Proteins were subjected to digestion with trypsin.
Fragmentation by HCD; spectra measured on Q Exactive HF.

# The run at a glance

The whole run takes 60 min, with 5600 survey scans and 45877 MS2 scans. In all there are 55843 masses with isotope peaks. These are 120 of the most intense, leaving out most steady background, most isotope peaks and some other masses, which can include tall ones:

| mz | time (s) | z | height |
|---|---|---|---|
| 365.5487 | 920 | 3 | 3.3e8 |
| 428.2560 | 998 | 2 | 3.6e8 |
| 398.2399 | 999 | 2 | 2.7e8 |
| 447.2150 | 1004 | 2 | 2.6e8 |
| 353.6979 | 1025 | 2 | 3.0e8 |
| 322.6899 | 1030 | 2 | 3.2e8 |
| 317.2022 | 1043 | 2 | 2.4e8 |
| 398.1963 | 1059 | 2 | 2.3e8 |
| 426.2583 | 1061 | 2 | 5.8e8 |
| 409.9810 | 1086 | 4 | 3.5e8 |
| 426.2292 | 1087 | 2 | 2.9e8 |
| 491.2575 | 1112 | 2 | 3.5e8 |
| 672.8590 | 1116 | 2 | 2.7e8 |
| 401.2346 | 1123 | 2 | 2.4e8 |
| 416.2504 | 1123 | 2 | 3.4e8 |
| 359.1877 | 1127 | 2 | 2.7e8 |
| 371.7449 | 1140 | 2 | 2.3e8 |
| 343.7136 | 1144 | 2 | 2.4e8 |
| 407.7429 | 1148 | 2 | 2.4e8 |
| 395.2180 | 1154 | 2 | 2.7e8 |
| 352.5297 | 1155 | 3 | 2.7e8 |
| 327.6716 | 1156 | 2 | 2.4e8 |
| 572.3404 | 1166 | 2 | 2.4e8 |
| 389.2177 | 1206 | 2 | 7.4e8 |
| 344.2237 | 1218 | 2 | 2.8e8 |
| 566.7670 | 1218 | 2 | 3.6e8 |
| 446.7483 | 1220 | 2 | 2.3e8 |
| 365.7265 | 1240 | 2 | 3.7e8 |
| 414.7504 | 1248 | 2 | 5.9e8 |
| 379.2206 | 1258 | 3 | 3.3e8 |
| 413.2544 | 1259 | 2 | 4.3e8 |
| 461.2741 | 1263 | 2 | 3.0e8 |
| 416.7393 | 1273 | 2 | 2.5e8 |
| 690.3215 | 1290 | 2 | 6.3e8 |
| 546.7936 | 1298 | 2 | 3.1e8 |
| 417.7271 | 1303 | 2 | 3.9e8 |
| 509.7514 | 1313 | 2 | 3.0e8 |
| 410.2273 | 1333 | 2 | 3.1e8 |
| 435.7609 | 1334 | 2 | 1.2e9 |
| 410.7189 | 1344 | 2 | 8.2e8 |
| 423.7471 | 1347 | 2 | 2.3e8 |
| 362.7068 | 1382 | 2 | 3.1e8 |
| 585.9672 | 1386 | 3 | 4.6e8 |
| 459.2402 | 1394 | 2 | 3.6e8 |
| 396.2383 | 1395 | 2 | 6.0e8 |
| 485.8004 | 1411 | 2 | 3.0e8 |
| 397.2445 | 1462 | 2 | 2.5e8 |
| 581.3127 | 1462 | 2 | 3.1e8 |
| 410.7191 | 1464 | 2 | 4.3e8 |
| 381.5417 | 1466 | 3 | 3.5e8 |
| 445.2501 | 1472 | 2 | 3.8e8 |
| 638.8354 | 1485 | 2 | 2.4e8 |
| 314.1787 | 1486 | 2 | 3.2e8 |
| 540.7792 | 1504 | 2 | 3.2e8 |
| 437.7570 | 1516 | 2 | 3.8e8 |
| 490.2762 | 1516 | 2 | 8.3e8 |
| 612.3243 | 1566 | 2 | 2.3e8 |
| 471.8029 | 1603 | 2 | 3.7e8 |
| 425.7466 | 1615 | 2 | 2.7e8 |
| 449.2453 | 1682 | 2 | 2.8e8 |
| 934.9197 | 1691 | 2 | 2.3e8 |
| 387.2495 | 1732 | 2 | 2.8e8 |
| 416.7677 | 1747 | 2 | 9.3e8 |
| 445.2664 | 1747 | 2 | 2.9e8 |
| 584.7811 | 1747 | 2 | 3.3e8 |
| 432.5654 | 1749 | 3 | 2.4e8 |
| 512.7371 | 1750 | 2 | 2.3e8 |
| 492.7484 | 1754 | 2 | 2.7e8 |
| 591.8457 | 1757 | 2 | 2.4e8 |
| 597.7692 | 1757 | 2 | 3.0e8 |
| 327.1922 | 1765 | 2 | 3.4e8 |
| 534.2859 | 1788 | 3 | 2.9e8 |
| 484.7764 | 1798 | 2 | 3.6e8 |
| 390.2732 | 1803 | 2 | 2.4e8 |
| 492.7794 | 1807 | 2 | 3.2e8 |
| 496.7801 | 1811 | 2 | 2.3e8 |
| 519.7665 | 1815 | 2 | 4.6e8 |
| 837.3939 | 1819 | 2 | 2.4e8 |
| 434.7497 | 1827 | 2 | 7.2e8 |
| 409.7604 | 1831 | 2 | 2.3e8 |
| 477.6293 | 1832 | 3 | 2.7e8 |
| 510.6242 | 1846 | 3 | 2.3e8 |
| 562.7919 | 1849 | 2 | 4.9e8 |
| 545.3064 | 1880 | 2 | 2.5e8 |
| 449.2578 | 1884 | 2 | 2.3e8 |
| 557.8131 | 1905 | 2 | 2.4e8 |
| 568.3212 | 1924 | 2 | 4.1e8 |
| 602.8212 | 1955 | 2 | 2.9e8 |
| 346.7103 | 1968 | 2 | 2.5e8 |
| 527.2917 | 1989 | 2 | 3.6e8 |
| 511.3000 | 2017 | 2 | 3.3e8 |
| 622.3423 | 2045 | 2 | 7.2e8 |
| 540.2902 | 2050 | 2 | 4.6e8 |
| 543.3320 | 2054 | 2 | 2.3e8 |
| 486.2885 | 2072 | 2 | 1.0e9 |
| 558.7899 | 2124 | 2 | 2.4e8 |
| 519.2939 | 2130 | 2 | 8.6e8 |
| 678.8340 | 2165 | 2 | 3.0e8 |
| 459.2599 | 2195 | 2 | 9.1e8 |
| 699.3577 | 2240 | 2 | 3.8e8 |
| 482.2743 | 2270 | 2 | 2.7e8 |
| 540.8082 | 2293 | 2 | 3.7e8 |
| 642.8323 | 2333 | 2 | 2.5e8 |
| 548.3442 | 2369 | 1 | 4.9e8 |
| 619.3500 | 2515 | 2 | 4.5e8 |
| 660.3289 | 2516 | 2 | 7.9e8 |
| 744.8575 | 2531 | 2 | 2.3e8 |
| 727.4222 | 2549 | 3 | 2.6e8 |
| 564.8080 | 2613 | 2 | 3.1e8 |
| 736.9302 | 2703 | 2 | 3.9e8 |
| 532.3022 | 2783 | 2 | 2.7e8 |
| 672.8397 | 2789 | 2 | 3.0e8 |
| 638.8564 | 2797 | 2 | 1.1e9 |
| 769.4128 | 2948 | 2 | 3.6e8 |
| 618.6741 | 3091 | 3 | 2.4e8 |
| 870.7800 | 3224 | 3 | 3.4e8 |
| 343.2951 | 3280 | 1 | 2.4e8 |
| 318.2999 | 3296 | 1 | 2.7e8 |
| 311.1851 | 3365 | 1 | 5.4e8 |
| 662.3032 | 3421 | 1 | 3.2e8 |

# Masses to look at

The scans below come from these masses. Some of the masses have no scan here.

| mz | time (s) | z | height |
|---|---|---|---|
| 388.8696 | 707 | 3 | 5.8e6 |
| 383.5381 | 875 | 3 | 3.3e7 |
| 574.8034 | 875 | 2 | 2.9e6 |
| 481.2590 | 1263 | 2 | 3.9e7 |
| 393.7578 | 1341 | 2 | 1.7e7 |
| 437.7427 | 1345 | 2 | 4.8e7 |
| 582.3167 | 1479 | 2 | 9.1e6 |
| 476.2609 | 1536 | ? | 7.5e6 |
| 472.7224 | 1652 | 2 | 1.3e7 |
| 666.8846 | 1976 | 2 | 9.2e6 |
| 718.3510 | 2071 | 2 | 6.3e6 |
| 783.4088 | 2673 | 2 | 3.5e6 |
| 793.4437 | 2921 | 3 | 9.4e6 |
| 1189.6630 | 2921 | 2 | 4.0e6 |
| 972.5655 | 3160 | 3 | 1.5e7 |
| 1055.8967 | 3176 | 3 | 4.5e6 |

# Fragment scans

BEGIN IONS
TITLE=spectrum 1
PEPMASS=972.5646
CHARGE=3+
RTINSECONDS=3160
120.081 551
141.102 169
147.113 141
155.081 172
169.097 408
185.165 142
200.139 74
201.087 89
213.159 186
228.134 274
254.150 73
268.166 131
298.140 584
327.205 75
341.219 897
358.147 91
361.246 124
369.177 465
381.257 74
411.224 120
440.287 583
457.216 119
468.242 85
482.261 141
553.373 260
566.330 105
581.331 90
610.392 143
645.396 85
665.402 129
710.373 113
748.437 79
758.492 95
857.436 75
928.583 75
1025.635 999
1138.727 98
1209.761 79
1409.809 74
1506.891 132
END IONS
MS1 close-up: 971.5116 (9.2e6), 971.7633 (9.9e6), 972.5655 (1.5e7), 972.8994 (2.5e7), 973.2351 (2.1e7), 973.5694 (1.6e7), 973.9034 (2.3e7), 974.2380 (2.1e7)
Fragment ions: 147.113 (y_1), 361.246 (y_3), 645.396 (y_6), 928.583 (y_9), 1025.635 (y_10), 1138.727 (y_11), 1209.761 (y_12), 1506.891 (y_15), 213.159 (b_2), 341.219 (b_3), 440.287 (b_4), 553.373 (b_5), 610.392 (b_6), 1409.809 (b_13), 185.165 (a_2), 141.102 (internal PA-CO), 155.081 (internal GP), 169.097 (internal PA), 200.139 (internal VQ-CO), 201.087 (internal AE), 228.134 (internal VQ), 254.150 (internal GPV), 268.166 (internal IGP), 298.140 (internal PAE), 327.205 (internal VQV), 369.177 (internal PAEA), 411.224 (internal PVVD), 482.261 (internal PAEAL), 566.330 (internal PGILNA), 120.081 (immonium F)
Interpretation: IVQVIGPVVDIEFPAEALPGILNAVTIK (almost certain)

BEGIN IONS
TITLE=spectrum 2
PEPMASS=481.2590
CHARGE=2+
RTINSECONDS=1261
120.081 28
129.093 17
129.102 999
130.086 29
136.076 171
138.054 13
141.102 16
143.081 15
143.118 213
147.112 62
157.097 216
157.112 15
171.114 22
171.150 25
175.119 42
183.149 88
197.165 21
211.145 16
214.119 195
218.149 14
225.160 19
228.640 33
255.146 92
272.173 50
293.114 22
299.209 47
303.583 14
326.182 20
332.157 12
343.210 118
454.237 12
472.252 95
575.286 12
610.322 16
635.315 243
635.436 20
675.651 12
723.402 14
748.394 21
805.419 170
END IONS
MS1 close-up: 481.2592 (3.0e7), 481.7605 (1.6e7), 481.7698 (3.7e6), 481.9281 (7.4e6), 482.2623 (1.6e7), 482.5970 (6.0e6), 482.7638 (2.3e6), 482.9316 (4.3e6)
Fragment ions: 175.119 (y_1), 272.173 (y_2), 343.210 (y_3), 472.252 (y_4), 635.315 (y_5), 748.394 (y_6), 805.419 (y_7), 157.097 (b_2), 214.119 (b_3), 255.146 (y_2-NH3), 326.182 (y_3-NH3), 454.237 (y_4-H2O), 129.102 (a_2), 143.118 (internal GL-CO), 171.114 (internal GL), 293.114 (internal YE), 136.076 (immonium Y)
Interpretation: GVGLYEAPR (almost certain)

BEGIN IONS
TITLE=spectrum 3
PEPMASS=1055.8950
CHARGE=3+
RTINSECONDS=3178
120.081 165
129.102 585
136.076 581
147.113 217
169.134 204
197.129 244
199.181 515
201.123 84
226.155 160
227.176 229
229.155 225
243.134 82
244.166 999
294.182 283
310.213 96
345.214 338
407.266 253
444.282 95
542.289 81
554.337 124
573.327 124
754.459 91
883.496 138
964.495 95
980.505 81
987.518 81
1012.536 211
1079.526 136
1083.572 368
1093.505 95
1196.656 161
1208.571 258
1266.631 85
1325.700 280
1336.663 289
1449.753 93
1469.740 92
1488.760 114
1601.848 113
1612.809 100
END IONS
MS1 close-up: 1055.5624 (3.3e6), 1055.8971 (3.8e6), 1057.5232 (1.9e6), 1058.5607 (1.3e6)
Fragment ions: 147.113 (y_1), 244.166 (y_2), 345.214 (y_3), 444.282 (y_4), 573.327 (y_5), 964.495 (y_8), 1079.526 (y_9), 1208.571 (y_10), 1336.663 (y_11), 1449.753 (y_12), 1612.809 (y_13), 227.176 (b_2), 129.102 (y_1-H2O), 226.155 (y_2-H2O), 199.181 (a_2), 169.134 (internal PV-CO), 197.129 (internal PV), 201.123 (internal SL), 243.134 (internal LE), 294.182 (internal PPV), 310.213 (internal PVI), 407.266 (internal IPPV), 554.337 (internal PPVIF), 120.081 (immonium F), 136.076 (immonium Y)
Interpretation: IIPPVIFSLEEALEYIKEDEYVEVTPK at M+2 (highly likely)

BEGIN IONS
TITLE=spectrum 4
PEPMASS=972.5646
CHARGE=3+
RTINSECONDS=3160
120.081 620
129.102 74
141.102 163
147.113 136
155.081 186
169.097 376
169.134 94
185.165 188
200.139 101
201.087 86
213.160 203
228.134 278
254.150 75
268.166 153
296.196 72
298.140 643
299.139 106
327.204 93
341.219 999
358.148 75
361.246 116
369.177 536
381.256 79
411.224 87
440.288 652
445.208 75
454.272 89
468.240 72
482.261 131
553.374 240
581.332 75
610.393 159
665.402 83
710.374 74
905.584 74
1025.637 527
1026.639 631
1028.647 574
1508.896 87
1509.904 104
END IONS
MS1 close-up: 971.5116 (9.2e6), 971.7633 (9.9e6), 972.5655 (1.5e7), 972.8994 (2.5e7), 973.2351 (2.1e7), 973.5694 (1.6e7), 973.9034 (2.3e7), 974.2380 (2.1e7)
The same precursor as scan 1 and at about the same time. Recurring here: scan 1's b_2, b_3, b_4, b_5, b_6, y_1, y_3 and y_10.
Fragment ions: 147.113 (y_1), 361.246 (y_3), 1025.637 (y_10), 213.160 (b_2), 341.219 (b_3), 440.288 (b_4), 553.374 (b_5), 610.393 (b_6), 905.584 (b_9), 129.102 (y_1-H2O), 185.165 (a_2), 141.102 (internal PA-CO), 155.081 (internal GP), 169.097 (internal PA), 200.139 (internal VQ-CO), 201.087 (internal AE), 228.134 (internal VQ), 254.150 (internal GPV), 268.166 (internal IGP), 296.196 (internal PVV), 298.140 (internal PAE), 327.204 (internal VQV), 369.177 (internal PAEA), 411.224 (internal PVVD), 445.208 (internal EFPA), 482.261 (internal PAEAL), 120.081 (immonium F), 1026.639 (y_10 iso1)
Interpretation: IVQVIGPVVDIEFPAEALPGILNAVTIK (highly likely)

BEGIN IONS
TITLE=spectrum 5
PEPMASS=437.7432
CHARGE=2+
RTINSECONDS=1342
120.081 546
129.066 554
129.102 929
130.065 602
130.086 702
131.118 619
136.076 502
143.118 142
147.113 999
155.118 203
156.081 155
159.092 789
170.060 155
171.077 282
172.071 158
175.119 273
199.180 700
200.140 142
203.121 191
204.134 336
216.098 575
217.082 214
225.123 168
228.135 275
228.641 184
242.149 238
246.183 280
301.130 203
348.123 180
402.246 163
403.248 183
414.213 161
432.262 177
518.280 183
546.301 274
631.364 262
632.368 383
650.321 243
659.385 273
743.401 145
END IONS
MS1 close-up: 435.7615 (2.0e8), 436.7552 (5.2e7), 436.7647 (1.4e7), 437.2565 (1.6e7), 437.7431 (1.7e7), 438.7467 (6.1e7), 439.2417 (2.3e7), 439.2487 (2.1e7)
Fragment ions: 147.113 (y_1), 246.183 (y_2), 432.262 (y_3), 546.301 (y_4), 659.385 (y_5), 216.098 (b_2), 129.102 (y_1-H2O), 130.086 (y_1-NH3), 414.213 (internal INW), 159.092 (immonium W)
Interpretation: TNINWVK (almost certain)

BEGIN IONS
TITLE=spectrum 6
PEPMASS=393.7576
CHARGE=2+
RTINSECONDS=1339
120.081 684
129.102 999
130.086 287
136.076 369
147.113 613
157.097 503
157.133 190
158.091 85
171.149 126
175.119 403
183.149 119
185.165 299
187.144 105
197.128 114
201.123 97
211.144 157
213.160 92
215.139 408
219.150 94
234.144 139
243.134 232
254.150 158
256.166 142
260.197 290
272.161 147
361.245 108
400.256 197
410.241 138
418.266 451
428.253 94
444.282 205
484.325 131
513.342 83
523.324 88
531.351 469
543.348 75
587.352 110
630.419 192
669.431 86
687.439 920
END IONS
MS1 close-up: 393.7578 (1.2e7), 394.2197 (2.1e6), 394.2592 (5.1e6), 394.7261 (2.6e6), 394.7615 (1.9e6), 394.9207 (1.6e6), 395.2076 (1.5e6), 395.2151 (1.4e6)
Fragment ions: 147.113 (y_1), 260.197 (y_2), 361.245 (y_3), 418.266 (y_4), 531.351 (y_5), 630.419 (y_6), 687.439 (y_7), 157.097 (b_2), 256.166 (b_3), 130.086 (y_1-NH3), 400.256 (y_4-H2O), 201.123 (y_4-NH3++), 513.342 (y_5-H2O), 669.431 (y_7-H2O), 129.102 (a_2), 185.165 (internal VI-CO), 187.144 (internal TI-CO), 197.128 (internal TI-H2O), 213.160 (internal VI), 215.139 (internal TI), 254.150 (internal IGT-H2O), 272.161 (internal IGT)
Interpretation: VGVIGTIK (almost certain)

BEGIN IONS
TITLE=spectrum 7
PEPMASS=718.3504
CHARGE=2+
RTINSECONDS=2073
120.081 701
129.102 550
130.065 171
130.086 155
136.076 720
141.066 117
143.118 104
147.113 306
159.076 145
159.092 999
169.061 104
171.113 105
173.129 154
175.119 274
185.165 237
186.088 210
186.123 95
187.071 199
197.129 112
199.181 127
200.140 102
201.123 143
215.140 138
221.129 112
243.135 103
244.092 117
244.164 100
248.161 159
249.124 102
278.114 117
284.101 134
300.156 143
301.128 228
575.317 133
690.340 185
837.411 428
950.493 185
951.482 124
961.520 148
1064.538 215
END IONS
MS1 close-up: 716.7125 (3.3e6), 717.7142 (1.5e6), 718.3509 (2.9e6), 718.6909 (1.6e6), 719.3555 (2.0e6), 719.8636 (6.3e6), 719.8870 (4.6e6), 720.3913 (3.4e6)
Fragment ions: 147.113 (y_1), 248.161 (y_2), 575.317 (y_5), 690.340 (y_6), 837.411 (y_7), 950.493 (y_8), 1064.538 (y_9), 186.088 (b_2), 129.102 (y_1-H2O), 130.086 (y_1-NH3), 169.061 (b_2-NH3), 173.129 (internal VT-CO), 201.123 (internal VT), 301.128 (internal NW), 120.081 (immonium F), 159.092 (immonium W)
Interpretation: ANWNIFDNNVTK (almost certain)

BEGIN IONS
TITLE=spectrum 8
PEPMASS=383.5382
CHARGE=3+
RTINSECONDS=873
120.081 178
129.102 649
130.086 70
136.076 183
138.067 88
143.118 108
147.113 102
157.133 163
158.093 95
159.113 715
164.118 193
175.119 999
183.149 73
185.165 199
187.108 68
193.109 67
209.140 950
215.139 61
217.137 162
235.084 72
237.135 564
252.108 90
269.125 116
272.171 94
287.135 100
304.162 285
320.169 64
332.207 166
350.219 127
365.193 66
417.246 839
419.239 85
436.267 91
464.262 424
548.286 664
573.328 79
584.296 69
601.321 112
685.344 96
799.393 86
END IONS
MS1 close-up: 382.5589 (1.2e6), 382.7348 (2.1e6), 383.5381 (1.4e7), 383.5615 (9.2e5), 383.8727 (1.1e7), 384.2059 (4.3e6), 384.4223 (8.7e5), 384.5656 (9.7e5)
Fragment ions: 175.119 (y_1), 304.162 (y_2), 417.246 (y_3), 548.286 (y_4), 685.344 (y_5), 799.393 (y_6), 237.135 (b_2), 350.219 (b_3), 464.262 (b_4), 601.321 (b_5), 158.093 (y_1-NH3), 287.135 (y_2-NH3), 332.207 (b_3-H2O), 584.296 (b_5-NH3), 209.140 (a_2), 436.267 (a_4), 573.328 (a_5), 252.108 (internal NH), 365.193 (internal LNH)
Interpretation: HVLNHMIER (almost certain)

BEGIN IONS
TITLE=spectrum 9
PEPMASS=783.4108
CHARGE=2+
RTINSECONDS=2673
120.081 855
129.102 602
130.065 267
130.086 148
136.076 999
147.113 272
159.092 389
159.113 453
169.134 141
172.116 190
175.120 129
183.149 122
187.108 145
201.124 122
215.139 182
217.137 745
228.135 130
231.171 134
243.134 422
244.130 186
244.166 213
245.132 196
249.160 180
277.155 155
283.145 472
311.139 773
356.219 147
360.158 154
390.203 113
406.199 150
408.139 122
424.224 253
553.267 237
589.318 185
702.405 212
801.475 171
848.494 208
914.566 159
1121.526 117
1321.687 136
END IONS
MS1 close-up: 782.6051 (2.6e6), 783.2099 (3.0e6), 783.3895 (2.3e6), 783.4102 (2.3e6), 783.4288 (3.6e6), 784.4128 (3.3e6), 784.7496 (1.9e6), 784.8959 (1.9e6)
Fragment ions: 147.113 (y_1), 589.318 (y_5), 702.405 (y_6), 801.475 (y_7), 914.566 (y_8), 1321.687 (y_11), 245.132 (b_2), 360.158 (b_3), 129.102 (y_1-H2O), 130.086 (y_1-NH3), 201.124 (y_2-NH3), 217.137 (a_2), 356.219 (internal LLE), 406.199 (internal EYL), 408.139 (internal DEY), 136.076 (immonium Y)
Interpretation: MLDEYLVLLEEAK (almost certain)

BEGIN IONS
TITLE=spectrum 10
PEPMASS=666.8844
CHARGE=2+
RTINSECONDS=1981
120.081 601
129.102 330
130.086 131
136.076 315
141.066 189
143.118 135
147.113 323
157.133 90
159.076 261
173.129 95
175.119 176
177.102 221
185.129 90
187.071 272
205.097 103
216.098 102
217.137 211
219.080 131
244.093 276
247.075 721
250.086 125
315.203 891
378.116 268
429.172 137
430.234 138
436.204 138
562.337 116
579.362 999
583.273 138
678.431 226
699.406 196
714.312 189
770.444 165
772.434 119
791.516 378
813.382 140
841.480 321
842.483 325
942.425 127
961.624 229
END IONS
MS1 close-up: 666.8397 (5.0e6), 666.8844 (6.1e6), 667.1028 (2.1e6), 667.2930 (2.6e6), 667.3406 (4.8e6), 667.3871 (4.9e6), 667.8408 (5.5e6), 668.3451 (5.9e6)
Fragment ions: 175.119 (y_1), 579.362 (y_5), 678.431 (y_6), 791.516 (y_7), 961.624 (y_9), 244.093 (b_2), 429.172 (b_4), 562.337 (y_5-NH3), 216.098 (a_2)
Interpretation: NEQGILVPPPLR (almost certain)

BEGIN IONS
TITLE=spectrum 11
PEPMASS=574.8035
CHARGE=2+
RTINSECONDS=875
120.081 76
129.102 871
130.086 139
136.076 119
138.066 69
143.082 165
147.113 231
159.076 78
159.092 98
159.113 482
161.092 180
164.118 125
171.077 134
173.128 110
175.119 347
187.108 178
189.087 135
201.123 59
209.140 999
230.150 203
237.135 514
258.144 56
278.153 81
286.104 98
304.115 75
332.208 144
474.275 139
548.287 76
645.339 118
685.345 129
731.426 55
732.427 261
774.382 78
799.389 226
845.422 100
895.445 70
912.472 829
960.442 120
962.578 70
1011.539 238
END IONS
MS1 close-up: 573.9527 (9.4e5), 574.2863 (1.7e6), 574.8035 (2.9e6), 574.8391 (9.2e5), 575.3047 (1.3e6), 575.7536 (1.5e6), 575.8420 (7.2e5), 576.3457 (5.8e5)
The same neutral mass as scan 8, at another charge and at about the same time. Recurring here: scan 8's b_2, y_1, y_4, y_5 and y_6.
Fragment ions: 175.119 (y_1), 548.287 (y_4), 685.345 (y_5), 799.389 (y_6), 912.472 (y_7), 1011.539 (y_8), 237.135 (b_2), 895.445 (y_7-NH3), 332.208 (b_3-H2O), 209.140 (a_2)
Interpretation: HVLNHMIER (almost certain)

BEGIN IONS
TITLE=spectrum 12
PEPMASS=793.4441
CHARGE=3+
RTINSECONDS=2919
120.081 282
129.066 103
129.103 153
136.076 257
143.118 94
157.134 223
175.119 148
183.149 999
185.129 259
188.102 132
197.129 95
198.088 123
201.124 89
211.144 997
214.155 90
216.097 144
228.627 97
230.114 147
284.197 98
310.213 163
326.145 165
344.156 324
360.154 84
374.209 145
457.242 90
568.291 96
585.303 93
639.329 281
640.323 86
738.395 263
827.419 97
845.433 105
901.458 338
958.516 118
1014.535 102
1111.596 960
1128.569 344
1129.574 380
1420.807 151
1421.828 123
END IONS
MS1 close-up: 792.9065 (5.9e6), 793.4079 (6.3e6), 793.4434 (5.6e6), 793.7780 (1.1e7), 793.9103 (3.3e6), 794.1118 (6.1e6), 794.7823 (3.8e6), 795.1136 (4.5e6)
Fragment ions: 175.119 (y_1), 568.291 (y_4), 639.329 (y_5), 738.395 (y_6), 901.458 (y_7), 1014.535 (y_8), 1111.596 (y_9), 1420.807 (y_12), 185.129 (b_2), 284.197 (b_3), 845.433 (b_9), 958.516 (b_10), 827.419 (b_9-H2O), 157.134 (a_2), 310.213 (internal PIV), 374.209 (internal PLY), 136.076 (immonium Y)
Interpretation: ALVTQSSSAIPIVPLYVAVMYR (almost certain)

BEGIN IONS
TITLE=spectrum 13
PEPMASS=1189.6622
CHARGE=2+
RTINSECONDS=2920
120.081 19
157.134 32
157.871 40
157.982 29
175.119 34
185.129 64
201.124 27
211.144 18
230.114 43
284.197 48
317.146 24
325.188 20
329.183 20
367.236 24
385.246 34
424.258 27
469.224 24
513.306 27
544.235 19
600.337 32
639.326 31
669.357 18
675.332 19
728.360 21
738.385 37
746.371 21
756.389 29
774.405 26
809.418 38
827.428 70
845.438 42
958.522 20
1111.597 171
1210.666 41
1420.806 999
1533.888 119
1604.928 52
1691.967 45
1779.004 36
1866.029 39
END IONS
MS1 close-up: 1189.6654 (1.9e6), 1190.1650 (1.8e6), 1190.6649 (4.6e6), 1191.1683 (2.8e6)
Same neutral mass as scan 12, in a different charge state and at about the same time. Shared peaks include scan 12's b_2, b_3, b_9, b_10, y_1, y_5, y_9 and y_12.
Fragment ions: 175.119 (y_1), 469.224 (y_3), 639.326 (y_5), 1111.597 (y_9), 1210.666 (y_10), 1420.806 (y_12), 1533.888 (y_13), 1604.928 (y_14), 1691.967 (y_15), 1779.004 (y_16), 1866.029 (y_17), 185.129 (b_2), 284.197 (b_3), 385.246 (b_4), 513.306 (b_5), 600.337 (b_6), 774.405 (b_8), 845.438 (b_9), 958.522 (b_10), 367.236 (b_4-H2O), 669.357 (b_7-H2O), 756.389 (b_8-H2O), 827.428 (b_9-H2O), 157.134 (a_2), 201.124 (internal VT), 211.144 (internal IP), 230.114 (internal TQ), 317.146 (internal TQS), 329.183 (internal VTQ)
Interpretation: ALVTQSSSAIPIVPLYVAVMYR (almost certain)

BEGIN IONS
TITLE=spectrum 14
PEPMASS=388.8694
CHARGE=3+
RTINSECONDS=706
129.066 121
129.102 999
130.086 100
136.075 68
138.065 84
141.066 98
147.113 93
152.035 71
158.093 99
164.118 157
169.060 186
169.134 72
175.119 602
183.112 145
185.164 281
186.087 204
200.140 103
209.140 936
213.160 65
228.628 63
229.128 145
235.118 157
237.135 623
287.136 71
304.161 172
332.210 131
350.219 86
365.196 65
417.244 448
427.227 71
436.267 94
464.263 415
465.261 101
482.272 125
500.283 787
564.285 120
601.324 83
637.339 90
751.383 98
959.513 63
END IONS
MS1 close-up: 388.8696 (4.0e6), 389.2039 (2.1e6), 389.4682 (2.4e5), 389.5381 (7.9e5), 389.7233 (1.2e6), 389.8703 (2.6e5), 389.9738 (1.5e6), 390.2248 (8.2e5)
Relative to scan 8, the neutral mass is about 15.99 Da heavier. The peaks in common include that scan's b_2, b_3, b_4, b_5, y_1, y_2 and y_3. Shifted by that mass: scan 8's y_4 to 564.285.
Fragment ions: 175.119 (y_1), 304.161 (y_2), 417.244 (y_3), 564.285 (y_4), 237.135 (b_2), 350.219 (b_3), 464.263 (b_4), 601.324 (b_5), 158.093 (y_1-NH3), 287.136 (y_2-NH3), 500.283 (y_4-CH4SO), 637.339 (y_5-CH4SO), 751.383 (y_6-CH4SO), 332.210 (b_3-H2O), 209.140 (a_2), 436.267 (a_4), 185.164 (internal VL-CO), 213.160 (internal VL), 365.196 (internal LNH)
Interpretation: HVLNHM(ox)IER (almost certain)

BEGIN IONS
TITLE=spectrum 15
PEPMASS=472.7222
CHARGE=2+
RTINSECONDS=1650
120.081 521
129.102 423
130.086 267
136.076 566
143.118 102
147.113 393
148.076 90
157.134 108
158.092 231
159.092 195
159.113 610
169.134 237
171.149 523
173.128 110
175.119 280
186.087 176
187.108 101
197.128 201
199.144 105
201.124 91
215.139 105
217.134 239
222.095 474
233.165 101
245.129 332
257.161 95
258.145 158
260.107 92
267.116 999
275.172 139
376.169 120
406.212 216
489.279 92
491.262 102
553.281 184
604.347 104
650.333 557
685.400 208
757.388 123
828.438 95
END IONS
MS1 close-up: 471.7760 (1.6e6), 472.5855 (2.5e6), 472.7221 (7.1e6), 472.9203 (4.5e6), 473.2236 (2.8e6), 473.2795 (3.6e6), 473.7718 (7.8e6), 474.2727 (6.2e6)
Fragment ions: 147.113 (y_1), 275.172 (y_2), 406.212 (y_3), 553.281 (y_4), 650.333 (y_5), 129.102 (y_1-H2O), 130.086 (y_1-NH3), 257.161 (y_2-H2O), 258.145 (y_2-NH3), 267.116 (a_2), 217.134 (internal PF-CO), 245.129 (internal PF), 260.107 (internal MQ), 376.169 (internal PFM), 120.081 (immonium F), 136.076 (immonium Y)
Interpretation: MYPFMQK (almost certain)

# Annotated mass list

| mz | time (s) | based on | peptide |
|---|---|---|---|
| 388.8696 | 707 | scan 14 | HVLNHM(ox)IER |
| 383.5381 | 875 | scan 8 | HVLNHMIER |
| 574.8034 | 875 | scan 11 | HVLNHMIER |
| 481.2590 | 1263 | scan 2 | GVGLYEAPR |
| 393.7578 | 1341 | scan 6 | VGVIGTIK |
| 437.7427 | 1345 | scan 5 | TNINWVK |
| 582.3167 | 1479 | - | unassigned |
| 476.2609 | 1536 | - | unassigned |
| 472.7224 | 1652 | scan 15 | MYPFMQK |
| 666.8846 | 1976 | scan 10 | NEQGILVPPPLR |
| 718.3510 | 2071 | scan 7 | ANWNIFDNNVTK |
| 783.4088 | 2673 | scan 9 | MLDEYLVLLEEAK |
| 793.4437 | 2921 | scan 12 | ALVTQSSSAIPIVPLYVAVMYR |
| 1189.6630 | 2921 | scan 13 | ALVTQSSSAIPIVPLYVAVMYR |
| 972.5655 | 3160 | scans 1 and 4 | IVQVIGPVVDIEFPAEALPGILNAVTIK |
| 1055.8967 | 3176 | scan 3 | IIPPVIFSLEEALEYIKEDEYVEVTPK at M+2 |